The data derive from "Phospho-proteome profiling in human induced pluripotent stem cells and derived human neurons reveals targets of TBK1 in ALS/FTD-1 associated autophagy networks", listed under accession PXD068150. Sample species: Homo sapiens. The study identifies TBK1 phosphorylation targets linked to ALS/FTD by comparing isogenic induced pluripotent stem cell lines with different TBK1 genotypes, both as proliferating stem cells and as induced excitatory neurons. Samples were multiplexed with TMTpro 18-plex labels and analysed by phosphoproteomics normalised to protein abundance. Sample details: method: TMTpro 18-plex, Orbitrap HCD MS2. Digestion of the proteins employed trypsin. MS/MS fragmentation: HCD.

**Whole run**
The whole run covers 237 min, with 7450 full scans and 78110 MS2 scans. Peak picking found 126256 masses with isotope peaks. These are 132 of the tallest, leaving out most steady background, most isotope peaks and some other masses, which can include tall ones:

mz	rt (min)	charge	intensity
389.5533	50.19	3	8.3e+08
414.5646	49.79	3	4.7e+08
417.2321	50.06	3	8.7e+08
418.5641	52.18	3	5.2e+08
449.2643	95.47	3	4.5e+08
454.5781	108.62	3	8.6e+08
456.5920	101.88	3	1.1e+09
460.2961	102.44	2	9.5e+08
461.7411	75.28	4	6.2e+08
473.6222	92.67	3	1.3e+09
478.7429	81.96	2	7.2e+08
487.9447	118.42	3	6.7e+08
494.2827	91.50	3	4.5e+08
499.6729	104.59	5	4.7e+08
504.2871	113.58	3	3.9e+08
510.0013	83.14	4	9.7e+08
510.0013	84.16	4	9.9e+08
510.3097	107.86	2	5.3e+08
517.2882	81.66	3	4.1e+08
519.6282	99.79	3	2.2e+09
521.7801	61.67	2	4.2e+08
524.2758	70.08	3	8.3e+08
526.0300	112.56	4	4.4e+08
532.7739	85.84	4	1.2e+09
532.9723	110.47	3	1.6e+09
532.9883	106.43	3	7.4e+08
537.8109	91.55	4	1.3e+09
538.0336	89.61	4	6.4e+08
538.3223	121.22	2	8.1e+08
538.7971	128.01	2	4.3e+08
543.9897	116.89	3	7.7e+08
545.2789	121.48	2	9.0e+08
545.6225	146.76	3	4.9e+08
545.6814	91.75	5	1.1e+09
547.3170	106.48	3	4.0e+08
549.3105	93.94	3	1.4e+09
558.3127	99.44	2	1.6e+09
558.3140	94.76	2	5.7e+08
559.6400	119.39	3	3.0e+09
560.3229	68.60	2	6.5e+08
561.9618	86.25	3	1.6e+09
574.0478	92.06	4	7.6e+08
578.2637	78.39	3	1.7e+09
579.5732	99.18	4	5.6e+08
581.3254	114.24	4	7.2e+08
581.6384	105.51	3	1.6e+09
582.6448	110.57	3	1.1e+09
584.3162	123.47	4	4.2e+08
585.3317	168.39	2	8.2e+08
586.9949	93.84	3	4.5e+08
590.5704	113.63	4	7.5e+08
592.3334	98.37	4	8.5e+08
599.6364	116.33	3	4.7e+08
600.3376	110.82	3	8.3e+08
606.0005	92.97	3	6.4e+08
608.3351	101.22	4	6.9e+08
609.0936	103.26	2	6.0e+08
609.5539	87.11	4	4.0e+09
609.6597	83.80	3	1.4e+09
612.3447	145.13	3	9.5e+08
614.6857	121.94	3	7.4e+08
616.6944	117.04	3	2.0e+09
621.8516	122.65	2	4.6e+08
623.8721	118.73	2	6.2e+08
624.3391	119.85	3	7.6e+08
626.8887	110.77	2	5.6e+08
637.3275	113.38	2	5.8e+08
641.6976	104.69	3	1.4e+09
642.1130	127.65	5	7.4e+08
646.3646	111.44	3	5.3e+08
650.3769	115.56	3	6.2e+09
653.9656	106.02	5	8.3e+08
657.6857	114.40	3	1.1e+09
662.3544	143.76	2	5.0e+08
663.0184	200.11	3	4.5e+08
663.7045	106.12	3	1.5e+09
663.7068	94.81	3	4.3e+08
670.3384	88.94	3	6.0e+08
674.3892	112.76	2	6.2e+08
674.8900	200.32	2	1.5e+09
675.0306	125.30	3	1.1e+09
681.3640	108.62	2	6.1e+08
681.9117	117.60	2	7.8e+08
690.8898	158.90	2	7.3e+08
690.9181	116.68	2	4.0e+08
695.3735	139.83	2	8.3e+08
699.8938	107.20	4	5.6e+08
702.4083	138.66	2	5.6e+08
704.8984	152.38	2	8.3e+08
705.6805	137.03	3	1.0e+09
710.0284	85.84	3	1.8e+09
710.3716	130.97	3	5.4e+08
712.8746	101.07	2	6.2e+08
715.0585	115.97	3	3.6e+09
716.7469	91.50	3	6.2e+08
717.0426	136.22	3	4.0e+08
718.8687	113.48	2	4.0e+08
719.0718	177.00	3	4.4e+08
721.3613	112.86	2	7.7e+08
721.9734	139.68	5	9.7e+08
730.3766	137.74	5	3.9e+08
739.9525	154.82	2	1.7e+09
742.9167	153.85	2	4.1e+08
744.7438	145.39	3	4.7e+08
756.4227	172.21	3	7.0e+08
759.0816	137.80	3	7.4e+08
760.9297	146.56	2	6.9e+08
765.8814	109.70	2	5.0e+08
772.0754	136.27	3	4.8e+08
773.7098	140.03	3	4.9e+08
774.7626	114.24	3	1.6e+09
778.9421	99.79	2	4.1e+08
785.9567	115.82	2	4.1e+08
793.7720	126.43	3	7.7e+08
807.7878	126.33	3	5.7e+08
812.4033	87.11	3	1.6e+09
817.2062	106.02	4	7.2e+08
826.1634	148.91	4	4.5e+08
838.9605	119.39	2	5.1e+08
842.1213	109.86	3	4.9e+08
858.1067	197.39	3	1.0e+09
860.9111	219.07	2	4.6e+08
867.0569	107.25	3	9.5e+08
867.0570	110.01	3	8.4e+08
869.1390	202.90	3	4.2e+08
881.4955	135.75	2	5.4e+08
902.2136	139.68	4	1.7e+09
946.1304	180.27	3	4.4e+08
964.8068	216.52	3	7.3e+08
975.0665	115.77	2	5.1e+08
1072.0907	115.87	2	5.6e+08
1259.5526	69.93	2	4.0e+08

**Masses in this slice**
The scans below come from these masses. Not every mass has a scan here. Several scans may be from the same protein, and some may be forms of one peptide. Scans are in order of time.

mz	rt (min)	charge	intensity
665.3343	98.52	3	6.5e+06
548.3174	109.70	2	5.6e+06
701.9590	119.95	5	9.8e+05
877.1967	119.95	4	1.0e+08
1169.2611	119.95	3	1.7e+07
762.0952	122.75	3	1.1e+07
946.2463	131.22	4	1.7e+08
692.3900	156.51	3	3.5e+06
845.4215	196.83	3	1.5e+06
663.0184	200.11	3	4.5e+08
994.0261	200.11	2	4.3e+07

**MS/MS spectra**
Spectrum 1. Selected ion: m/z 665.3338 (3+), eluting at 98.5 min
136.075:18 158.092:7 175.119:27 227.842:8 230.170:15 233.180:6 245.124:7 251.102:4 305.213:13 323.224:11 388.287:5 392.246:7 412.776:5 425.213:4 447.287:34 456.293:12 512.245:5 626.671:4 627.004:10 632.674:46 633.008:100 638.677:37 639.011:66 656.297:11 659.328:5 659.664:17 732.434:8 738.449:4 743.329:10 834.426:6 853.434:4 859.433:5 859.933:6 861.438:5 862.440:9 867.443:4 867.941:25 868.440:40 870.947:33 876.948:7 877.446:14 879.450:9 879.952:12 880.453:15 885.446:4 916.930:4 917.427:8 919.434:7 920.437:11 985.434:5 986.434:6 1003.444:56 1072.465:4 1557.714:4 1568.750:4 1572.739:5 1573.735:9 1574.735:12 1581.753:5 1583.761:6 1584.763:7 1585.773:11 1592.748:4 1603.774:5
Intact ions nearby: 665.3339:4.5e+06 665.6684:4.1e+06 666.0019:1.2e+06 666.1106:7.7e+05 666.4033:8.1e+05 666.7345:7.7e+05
Rank 1: [TMTpro]-SK[TMTpro]S[Phospho]PYSGSSYSR
Probability correct: 0.99
Not ruled out: none in contention
Marked peaks: 175.119: y1, 425.213: y3, 512.245: y4, 656.297: y6, 743.329: y7, 1003.444: y9, 392.246: b1, 412.776: b2(2+), 158.092: y1-NH3, 245.124: y2-NH3, 985.434: y9-H2O, 1072.465: y10-H3PO4, 447.287: b3-H3PO4(2+), 632.674: p-H3PO4(3+), 659.328: p-H2O(3+), 136.075: immonium Y, 305.213: cleaved tag, 633.008: p-H3PO4(3+) M+1, 986.434: y9-H2O M+1

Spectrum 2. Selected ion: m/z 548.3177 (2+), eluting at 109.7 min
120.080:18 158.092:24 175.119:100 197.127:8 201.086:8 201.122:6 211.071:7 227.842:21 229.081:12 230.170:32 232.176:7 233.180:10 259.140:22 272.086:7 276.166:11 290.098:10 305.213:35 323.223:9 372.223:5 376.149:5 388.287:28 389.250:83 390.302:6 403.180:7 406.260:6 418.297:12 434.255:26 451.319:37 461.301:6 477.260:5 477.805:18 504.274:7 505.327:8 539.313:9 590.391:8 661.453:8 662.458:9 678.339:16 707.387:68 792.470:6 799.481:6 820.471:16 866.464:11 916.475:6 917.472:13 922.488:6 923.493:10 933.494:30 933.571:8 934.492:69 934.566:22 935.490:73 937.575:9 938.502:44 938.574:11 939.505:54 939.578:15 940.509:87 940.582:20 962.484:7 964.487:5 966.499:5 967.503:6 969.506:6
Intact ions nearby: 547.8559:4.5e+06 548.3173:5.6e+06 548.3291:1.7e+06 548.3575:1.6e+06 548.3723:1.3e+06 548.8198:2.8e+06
Rank 1: [TMTpro]-LSSDLTR
Probability correct: 0.90
Not ruled out: [TMTpro]-ISSDLTR - 0.10
The I/L forms fit the peaks equally well.
Marked peaks, assuming the first: 175.119: y1, 276.166: y2, 389.250: y3, 504.274: y4, 678.339: y6, 418.297: b1, 505.327: b2, 707.387: b4, 820.471: b5, 158.092: y1-NH3, 259.140: y2-NH3, 372.223: y3-NH3, 390.302: a1, 792.470: a5, 539.313: p-H2O(2+), 272.086: int SSD-H2O, 290.098: int SSD, 403.180: int SSDL, 305.213: cleaved tag

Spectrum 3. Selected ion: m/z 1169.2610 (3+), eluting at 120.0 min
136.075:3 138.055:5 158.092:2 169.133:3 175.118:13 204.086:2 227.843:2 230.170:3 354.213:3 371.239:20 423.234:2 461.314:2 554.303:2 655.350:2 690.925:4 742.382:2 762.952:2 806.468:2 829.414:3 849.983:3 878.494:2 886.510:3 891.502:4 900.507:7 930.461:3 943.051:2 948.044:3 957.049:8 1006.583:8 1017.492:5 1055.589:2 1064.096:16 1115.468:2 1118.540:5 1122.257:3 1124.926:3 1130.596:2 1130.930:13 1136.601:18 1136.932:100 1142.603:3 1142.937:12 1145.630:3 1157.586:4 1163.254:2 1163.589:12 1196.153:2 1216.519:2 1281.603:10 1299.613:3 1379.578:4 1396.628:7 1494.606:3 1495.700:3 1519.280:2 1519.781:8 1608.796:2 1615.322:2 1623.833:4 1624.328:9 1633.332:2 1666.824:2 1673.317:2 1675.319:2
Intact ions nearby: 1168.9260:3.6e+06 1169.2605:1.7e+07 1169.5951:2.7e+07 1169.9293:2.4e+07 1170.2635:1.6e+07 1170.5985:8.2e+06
Rank 1: [TMTpro]-RK[TMTpro]VTGTEGSSSTLVDYTSTSSTGGS[Phospho]PVR
Probability correct: 0.95
Not ruled out: none in contention
Marked peaks: 175.118: y1, 371.239: y3, 1115.468: y11, 1216.519: y12, 1379.578: y13, 1494.606: y14, 461.314: b1, 690.925: b7(2+), 762.952: b9(2+), 806.468: b10(2+), 849.983: b11(2+), 900.507: b12(2+), 957.049: b13(2+), 1006.583: b14(2+), 1064.096: b15(2+), 1145.630: b16(2+), 1196.153: b17(2+), 158.092: y1-NH3, 354.213: y3-NH3, 554.303: y6-H3PO4, 655.350: y7-H3PO4, 742.382: y8-H3PO4, 829.414: y9-H3PO4, 930.461: y10-H3PO4, 1017.492: y11-H3PO4, 1118.540: y12-H3PO4, 1281.603: y13-H3PO4, 1396.628: y14-H3PO4, 1495.700: y15-H3PO4, 1608.796: y16-H3PO4, 891.502: b12-H2O(2+), 948.044: b13-H2O(2+), 1055.589: b15-NH3(2+), 1519.280: b25-H3PO4(2+), 1136.601: p-H3PO4(3+), 1163.254: p-H2O(3+), 1163.589: p-NH3(3+), 136.075: immonium Y, 1519.781: b25-H3PO4(2+) M+1

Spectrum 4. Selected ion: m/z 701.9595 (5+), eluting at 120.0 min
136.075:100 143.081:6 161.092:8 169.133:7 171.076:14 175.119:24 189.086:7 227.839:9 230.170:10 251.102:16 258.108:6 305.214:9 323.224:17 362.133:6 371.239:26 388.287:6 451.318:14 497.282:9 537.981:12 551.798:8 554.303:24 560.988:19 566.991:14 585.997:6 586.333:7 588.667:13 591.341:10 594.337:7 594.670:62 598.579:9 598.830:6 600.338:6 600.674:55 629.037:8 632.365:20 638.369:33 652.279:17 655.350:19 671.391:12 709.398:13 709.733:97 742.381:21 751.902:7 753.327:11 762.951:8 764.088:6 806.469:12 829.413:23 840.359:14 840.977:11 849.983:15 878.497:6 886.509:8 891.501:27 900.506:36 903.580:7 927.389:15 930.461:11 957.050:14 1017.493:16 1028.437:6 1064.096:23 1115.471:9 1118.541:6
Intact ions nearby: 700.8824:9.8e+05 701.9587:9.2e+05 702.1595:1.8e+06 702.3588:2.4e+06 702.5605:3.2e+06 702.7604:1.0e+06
The same neutral mass as scan 3, at another charge and at about the same time. The peaks in common include that scan's b10(2+), b11(2+), b12(2+), b13(2+), b15(2+), y1, y3 and y11.
Rank 1: [TMTpro]-RK[TMTpro]VTGTEGSSSTLVDYTSTSSTGGS[Phospho]PVR
Probability correct: 0.99
Not ruled out: none in contention
Marked peaks: 175.119: y1, 371.239: y3, 652.279: y6, 753.327: y7, 840.359: y8, 927.389: y9, 1028.437: y10, 1115.471: y11, 762.951: b9(2+), 806.469: b10(2+), 537.981: b10(3+), 849.983: b11(2+), 566.991: b11(3+), 900.506: b12(2+), 600.674: b12(3+), 957.050: b13(2+), 638.369: b13(3+), 671.391: b14(3+), 1064.096: b15(2+), 709.733: b15(3+), 764.088: b16(3+), 497.282: y5-H3PO4, 554.303: y6-H3PO4, 655.350: y7-H3PO4, 742.381: y8-H3PO4, 829.413: y9-H3PO4, 930.461: y10-H3PO4, 1017.493: y11-H3PO4, 1118.541: y12-H3PO4, 840.977: b11-H2O(2+), 891.501: b12-H2O(2+), 161.092: int ST-CO, 171.076: int ST-H2O, 189.086: int ST, 136.075: immonium Y, 305.214: cleaved tag

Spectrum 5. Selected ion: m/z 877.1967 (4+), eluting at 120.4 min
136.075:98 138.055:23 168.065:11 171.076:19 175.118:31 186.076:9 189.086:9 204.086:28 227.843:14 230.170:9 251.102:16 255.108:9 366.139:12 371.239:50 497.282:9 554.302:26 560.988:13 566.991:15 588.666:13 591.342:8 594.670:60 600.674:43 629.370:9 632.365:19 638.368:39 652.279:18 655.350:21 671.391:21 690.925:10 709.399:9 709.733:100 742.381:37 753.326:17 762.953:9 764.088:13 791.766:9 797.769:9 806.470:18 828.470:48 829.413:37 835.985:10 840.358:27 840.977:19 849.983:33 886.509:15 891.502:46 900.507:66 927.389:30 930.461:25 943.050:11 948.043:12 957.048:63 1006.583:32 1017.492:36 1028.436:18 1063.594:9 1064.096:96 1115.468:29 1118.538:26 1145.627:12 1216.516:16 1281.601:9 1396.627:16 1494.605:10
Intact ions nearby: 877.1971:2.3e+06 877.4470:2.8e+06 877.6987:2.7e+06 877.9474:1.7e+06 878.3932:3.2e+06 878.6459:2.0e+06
Same neutral mass as scan 4, in a different charge state and at about the same time. The peaks in common include scan 4's y1, y3, y6, y7, y8, y9, y10 and y11.
Rank 1: [TMTpro]-RK[TMTpro]VTGTEGSSSTLVDYTSTSSTGGS[Phospho]PVR
Probability correct: 0.99
Not ruled out: none in contention
Marked peaks: 175.118: y1, 371.239: y3, 652.279: y6, 753.326: y7, 840.358: y8, 927.389: y9, 1028.436: y10, 1115.468: y11, 1216.516: y12, 1494.605: y14, 690.925: b7(2+), 762.953: b9(2+), 806.470: b10(2+), 849.983: b11(2+), 566.991: b11(3+), 900.507: b12(2+), 600.674: b12(3+), 957.048: b13(2+), 638.368: b13(3+), 1006.583: b14(2+), 671.391: b14(3+), 1064.096: b15(2+), 709.733: b15(3+), 1145.627: b16(2+), 764.088: b16(3+), 797.769: b17(3+), 497.282: y5-H3PO4, 554.302: y6-H3PO4, 655.350: y7-H3PO4, 742.381: y8-H3PO4, 829.413: y9-H3PO4, 930.461: y10-H3PO4, 1017.492: y11-H3PO4, 1118.538: y12-H3PO4, 1281.601: y13-H3PO4, 1396.627: y14-H3PO4, 840.977: b11-H2O(2+), 891.502: b12-H2O(2+), 948.043: b13-H2O(2+), 171.076: int ST-H2O, 189.086: int ST, 136.075: immonium Y

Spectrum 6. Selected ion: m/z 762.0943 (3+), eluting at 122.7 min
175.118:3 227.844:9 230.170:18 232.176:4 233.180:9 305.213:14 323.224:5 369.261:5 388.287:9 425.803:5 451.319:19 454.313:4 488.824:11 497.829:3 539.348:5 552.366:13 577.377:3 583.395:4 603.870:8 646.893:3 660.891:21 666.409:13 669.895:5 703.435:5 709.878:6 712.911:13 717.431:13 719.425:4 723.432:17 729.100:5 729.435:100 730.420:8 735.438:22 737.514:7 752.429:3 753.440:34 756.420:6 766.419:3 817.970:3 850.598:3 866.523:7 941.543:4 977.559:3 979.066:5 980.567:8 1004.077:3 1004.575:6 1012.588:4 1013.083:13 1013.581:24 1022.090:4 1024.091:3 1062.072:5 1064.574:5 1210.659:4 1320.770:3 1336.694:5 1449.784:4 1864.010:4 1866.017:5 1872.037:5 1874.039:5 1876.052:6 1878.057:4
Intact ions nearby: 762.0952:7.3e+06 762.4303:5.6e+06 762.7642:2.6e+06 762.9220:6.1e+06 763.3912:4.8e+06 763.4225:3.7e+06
Rank 1: [TMTpro]-K[TMTpro]IGS[Phospho]TENISNTK[TMTpro]
Probability correct: 0.95
Not ruled out: none in contention
Marked peaks: 451.319: y1, 552.366: y2, 666.409: y3, 753.440: y4, 866.523: y5, 980.567: y6, 1210.659: y8, 737.514: b1, 369.261: b1(2+), 850.598: b2, 425.803: b2(2+), 454.313: b3(2+), 709.878: b7(2+), 766.419: b8(2+), 1336.694: y10-H3PO4, 1449.784: y11-H3PO4, 488.824: b4-H3PO4(2+), 539.348: b5-H3PO4(2+), 603.870: b6-H3PO4(2+), 1320.770: b7-H3PO4, 660.891: b7-H3PO4(2+), 717.431: b8-H3PO4(2+), 817.970: b10-H3PO4(2+), 729.435: p-H3PO4(3+), 756.420: p-NH3(3+), 305.213: cleaved tag

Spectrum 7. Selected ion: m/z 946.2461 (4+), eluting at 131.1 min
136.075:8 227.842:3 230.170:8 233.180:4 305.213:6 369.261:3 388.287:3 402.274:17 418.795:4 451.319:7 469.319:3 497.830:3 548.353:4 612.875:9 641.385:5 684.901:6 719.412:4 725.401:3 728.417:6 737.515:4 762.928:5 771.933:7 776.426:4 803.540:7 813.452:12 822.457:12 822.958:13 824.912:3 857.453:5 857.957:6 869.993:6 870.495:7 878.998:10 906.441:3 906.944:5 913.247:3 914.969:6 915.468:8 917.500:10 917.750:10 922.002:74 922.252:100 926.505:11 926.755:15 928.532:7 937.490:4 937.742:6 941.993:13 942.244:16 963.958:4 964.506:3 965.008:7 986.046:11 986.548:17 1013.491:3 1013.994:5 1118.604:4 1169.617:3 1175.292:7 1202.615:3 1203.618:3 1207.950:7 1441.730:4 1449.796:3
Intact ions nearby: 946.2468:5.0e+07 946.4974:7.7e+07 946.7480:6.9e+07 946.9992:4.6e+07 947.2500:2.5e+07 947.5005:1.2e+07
Rank 1: [TMTpro]-K[TMTpro]VTGTEGSSSTLVDYTSTSSTGGS[Phospho]PVRK[TMTpro]
Probability correct: 0.45
Not ruled out: [TMTpro]-K[TMTpro]VTGTEGSSSTLVDYTS[Phospho]TSSTGGSPVRK[TMTpro] - 0.15; [TMTpro]-K[TMTpro]VTGTEGSSSTLVDYTSTS[Phospho]STGGSPVRK[TMTpro] - 0.10; [TMTpro]-K[TMTpro]VTGTEGSSSTLVDYTST[Phospho]SSTGGSPVRK[TMTpro] - 0.10
Localization is not certain.
Marked peaks, assuming the first: 451.319: y1, 803.540: y4, 402.274: y4(2+), 824.912: y13(2+), 906.441: y14(2+), 963.958: y15(2+), 1013.491: y16(2+), 737.515: b1, 369.261: b1(2+), 418.795: b2(2+), 469.319: b3(2+), 497.830: b4(2+), 548.353: b5(2+), 612.875: b6(2+), 641.385: b7(2+), 684.901: b8(2+), 728.417: b9(2+), 771.933: b10(2+), 822.457: b11(2+), 878.998: b12(2+), 928.532: b13(2+), 986.046: b14(2+), 1449.796: y12-H3PO4, 725.401: y12-H3PO4(2+), 857.453: y14-H3PO4(2+), 914.969: y15-H3PO4(2+), 964.506: y16-H3PO4(2+), 719.412: b9-H2O(2+), 762.928: b10-H2O(2+), 813.452: b11-H2O(2+), 869.993: b12-H2O(2+), 1203.618: b18-NH3(2+), 941.993: p-NH3(4+), 136.075: immonium Y, 305.213: cleaved tag, 822.958: b11(2+) M+1, 857.957: y14-H3PO4(2+) M+1, 870.495: b12-H2O(2+) M+1, 906.944: y14(2+) M+1, 915.468: y15-H3PO4(2+) M+1, 942.244: p-NH3(4+) M+1, 965.008: y16-H3PO4(2+) M+1, 986.548: b14(2+) M+1, 1013.994: y16(2+) M+1

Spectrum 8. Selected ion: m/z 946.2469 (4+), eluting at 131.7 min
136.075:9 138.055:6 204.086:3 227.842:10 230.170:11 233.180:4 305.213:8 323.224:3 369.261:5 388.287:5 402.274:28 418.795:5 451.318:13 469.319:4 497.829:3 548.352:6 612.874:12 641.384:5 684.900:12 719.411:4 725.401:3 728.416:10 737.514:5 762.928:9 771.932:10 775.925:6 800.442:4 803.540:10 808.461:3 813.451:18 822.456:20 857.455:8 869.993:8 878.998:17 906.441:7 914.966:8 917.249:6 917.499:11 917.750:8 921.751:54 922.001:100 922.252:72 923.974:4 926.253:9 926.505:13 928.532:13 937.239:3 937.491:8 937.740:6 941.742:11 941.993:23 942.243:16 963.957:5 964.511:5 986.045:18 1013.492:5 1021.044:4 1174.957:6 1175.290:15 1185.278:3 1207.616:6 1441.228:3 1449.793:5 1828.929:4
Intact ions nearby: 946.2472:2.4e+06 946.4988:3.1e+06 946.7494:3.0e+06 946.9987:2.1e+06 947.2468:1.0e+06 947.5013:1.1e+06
Rank 1: [TMTpro]-K[TMTpro]VTGTEGSSSTLVDYTSTSSTGGS[Phospho]PVRK[TMTpro]
Probability correct: 0.40
Not ruled out: [TMTpro]-K[TMTpro]VTGTEGSSSTLVDYTS[Phospho]TSSTGGSPVRK[TMTpro] - 0.20; [TMTpro]-K[TMTpro]VTGTEGSSSTLVDYTSTS[Phospho]STGGSPVRK[TMTpro] - 0.10; [TMTpro]-K[TMTpro]VTGTEGSSSTLVDYTST[Phospho]SSTGGSPVRK[TMTpro] - 0.10
Localization is not certain.
Marked peaks, assuming the first: 451.318: y1, 803.540: y4, 402.274: y4(2+), 906.441: y14(2+), 963.957: y15(2+), 1013.492: y16(2+), 737.514: b1, 369.261: b1(2+), 418.795: b2(2+), 469.319: b3(2+), 497.829: b4(2+), 548.352: b5(2+), 612.874: b6(2+), 641.384: b7(2+), 684.900: b8(2+), 728.416: b9(2+), 771.932: b10(2+), 822.456: b11(2+), 878.998: b12(2+), 928.532: b13(2+), 986.045: b14(2+), 1449.793: y12-H3PO4, 725.401: y12-H3PO4(2+), 775.925: y13-H3PO4(2+), 857.455: y14-H3PO4(2+), 1828.929: y15-H3PO4, 914.966: y15-H3PO4(2+), 964.511: y16-H3PO4(2+), 1021.044: y17-H3PO4(2+), 719.411: b9-H2O(2+), 762.928: b10-H2O(2+), 813.451: b11-H2O(2+), 869.993: b12-H2O(2+), 1441.228: b24-H3PO4(2+), 921.751: p-H3PO4(4+), 941.742: p-H2O(4+), 941.993: p-NH3(4+), 136.075: immonium Y, 305.213: cleaved tag, 922.001: p-H3PO4(4+) M+1, 922.252: p-H3PO4(4+) M+2, 942.243: p-NH3(4+) M+1

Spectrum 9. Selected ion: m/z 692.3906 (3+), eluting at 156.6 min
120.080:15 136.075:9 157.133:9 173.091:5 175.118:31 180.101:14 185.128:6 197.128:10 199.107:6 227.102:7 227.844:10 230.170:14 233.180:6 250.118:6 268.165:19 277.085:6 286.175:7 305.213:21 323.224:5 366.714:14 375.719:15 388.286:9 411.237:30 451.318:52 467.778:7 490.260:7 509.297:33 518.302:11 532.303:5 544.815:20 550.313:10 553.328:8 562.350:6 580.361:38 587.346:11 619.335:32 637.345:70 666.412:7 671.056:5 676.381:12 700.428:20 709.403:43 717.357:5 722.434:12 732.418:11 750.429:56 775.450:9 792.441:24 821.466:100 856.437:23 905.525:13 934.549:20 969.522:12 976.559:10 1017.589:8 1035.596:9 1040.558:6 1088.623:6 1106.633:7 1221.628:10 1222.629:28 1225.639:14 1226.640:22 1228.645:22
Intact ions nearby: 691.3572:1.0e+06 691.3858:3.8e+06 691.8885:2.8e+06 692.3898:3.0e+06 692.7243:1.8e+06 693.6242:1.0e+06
Rank 1: [TMTpro]-GTSSIAITALM[Oxidation]EEK[TMTpro]
Probability correct: 0.99
Not ruled out: none in contention
Marked peaks: 451.318: y1, 580.361: y2, 709.403: y3, 856.437: y4, 969.522: y5, 1040.558: y6, 550.313: b3, 637.345: b4, 750.429: b5, 821.466: b6, 934.549: b7, 1035.596: b8, 1106.633: b9, 562.350: y2-H2O, 792.441: y4-CH4SO, 905.525: y5-CH4SO, 976.559: y6-CH4SO, 532.303: b3-H2O, 619.335: b4-H2O, 732.418: b5-H2O, 1017.589: b8-H2O, 1088.623: b9-H2O, 722.434: a5, 671.056: p-CH4SO(3+), 157.133: int IA-CO, 173.091: int TA, 185.128: int IA, 268.165: int AIT-H2O, 277.085: int M[Oxidation]E, 286.175: int AIT, 305.213: cleaved tag

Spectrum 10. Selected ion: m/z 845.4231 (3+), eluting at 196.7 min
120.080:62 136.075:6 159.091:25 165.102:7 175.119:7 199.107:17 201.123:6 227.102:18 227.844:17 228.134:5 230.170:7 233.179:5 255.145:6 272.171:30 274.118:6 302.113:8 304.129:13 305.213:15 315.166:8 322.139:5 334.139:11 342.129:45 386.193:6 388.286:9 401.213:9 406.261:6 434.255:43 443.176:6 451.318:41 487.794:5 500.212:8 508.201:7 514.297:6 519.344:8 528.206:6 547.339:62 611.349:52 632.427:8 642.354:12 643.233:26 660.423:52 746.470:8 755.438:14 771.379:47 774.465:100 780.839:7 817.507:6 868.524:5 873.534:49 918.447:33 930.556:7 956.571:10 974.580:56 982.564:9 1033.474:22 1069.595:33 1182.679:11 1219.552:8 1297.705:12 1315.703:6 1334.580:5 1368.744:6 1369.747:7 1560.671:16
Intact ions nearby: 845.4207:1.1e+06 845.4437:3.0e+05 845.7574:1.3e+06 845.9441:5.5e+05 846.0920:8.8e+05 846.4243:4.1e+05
Rank 1: [TMTpro]-ELLNVTPEDWDFC[Carbamidomethyl]C[Carbamidomethyl]K[TMTpro]
Probability correct: 0.99
Not ruled out: none in contention
Marked peaks: 451.318: y1, 611.349: y2, 771.379: y3, 386.193: y3(2+), 918.447: y4, 1033.474: y5, 1219.552: y6, 1334.580: y7, 1560.671: y9, 780.839: y9(2+), 434.255: b1, 547.339: b2, 660.423: b3, 774.465: b4, 873.534: b5, 974.580: b6, 1315.703: b9, 956.571: b6-H2O, 406.261: a1, 519.344: a2, 632.427: a3, 746.470: a4, 199.107: int TP, 201.123: int VT, 227.102: int PE, 228.134: int LN, 274.118: int DW-CO, 302.113: int DW, 315.166: int NVT, 342.129: int PED, 443.176: int TPED, 528.206: int PEDW, 643.233: int PEDWD, 120.080: immonium F, 159.091: immonium W, 305.213: cleaved tag

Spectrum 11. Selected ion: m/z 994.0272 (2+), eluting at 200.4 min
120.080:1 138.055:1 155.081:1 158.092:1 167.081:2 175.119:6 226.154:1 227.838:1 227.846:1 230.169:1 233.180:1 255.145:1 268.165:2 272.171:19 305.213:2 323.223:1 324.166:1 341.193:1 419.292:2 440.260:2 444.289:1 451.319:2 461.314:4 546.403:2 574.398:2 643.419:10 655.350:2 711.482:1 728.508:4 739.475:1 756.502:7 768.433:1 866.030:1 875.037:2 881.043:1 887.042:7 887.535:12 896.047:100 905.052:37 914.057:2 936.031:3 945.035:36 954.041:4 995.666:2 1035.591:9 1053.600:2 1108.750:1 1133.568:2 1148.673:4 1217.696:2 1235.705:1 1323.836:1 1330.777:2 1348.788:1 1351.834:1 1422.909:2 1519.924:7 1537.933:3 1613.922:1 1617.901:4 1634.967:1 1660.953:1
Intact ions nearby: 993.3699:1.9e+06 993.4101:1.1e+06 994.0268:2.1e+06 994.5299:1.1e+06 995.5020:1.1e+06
Rank 1: [TMTpro]-RLS[Phospho]LPGLLSQVS[Phospho]PR
Probability correct: 0.99
Not ruled out: none in contention
Marked peaks: 175.119: y1, 272.171: y2, 1133.568: y10, 461.314: b1, 574.398: b2, 158.092: y1-NH3, 255.145: y2-NH3, 341.193: y3-H3PO4, 440.260: y4-H3PO4, 655.350: y6-H3PO4, 768.433: y7-H3PO4, 1035.591: y10-H3PO4, 1148.673: y11-H3PO4, 643.419: b3-H3PO4, 756.502: b4-H3PO4, 1217.696: b8-NH3, 1351.834: b10-H3PO4, 1617.901: b12-H3PO4, 546.403: a2, 945.035: p-H3PO4(2+), 268.165: int LPG, 305.213: cleaved tag

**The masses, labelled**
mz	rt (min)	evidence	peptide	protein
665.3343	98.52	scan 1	[TMTpro]-SK[TMTpro]S[Phospho]PYSGSSYSR	RBBP6
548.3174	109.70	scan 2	[TMTpro]-LSSDLTR	RBBP6 (or a close relative)
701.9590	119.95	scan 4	[TMTpro]-RK[TMTpro]VTGTEGSSSTLVDYTSTSSTGGS[Phospho]PVR	RBBP6
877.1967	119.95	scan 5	[TMTpro]-RK[TMTpro]VTGTEGSSSTLVDYTSTSSTGGS[Phospho]PVR	RBBP6
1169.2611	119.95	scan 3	[TMTpro]-RK[TMTpro]VTGTEGSSSTLVDYTSTSSTGGS[Phospho]PVR	RBBP6
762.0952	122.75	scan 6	[TMTpro]-K[TMTpro]IGS[Phospho]TENISNTK[TMTpro]	RBBP6
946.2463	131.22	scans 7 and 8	[TMTpro]-K[TMTpro]VTGTEGSSSTLVDYTSTSSTGGS[Phospho]PVRK[TMTpro] (site uncertain)	RBBP6
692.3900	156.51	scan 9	[TMTpro]-GTSSIAITALM[Oxidation]EEK[TMTpro]	RBBP6
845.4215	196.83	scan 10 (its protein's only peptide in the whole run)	[TMTpro]-ELLNVTPEDWDFC[Carbamidomethyl]C[Carbamidomethyl]K[TMTpro]	NT5DC1 (rests on one peptide)
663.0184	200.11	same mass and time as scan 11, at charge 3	[TMTpro]-RLS[Phospho]LPGLLSQVS[Phospho]PR	ALS2
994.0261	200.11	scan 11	[TMTpro]-RLS[Phospho]LPGLLSQVS[Phospho]PR	ALS2

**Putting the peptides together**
- Scans 1, 2, 3, 4, 5, 6, 7, 8 and 9: 6 peptides of E3 ubiquitin-protein ligase RBBP6 (RBBP6, Q7Z6E9). These scans cover residues 449-462, 686-697, 1218-1229, 1253-1281 and 1624-1630 of its 1792 residues. 1 of the peptides could also come from a close relative.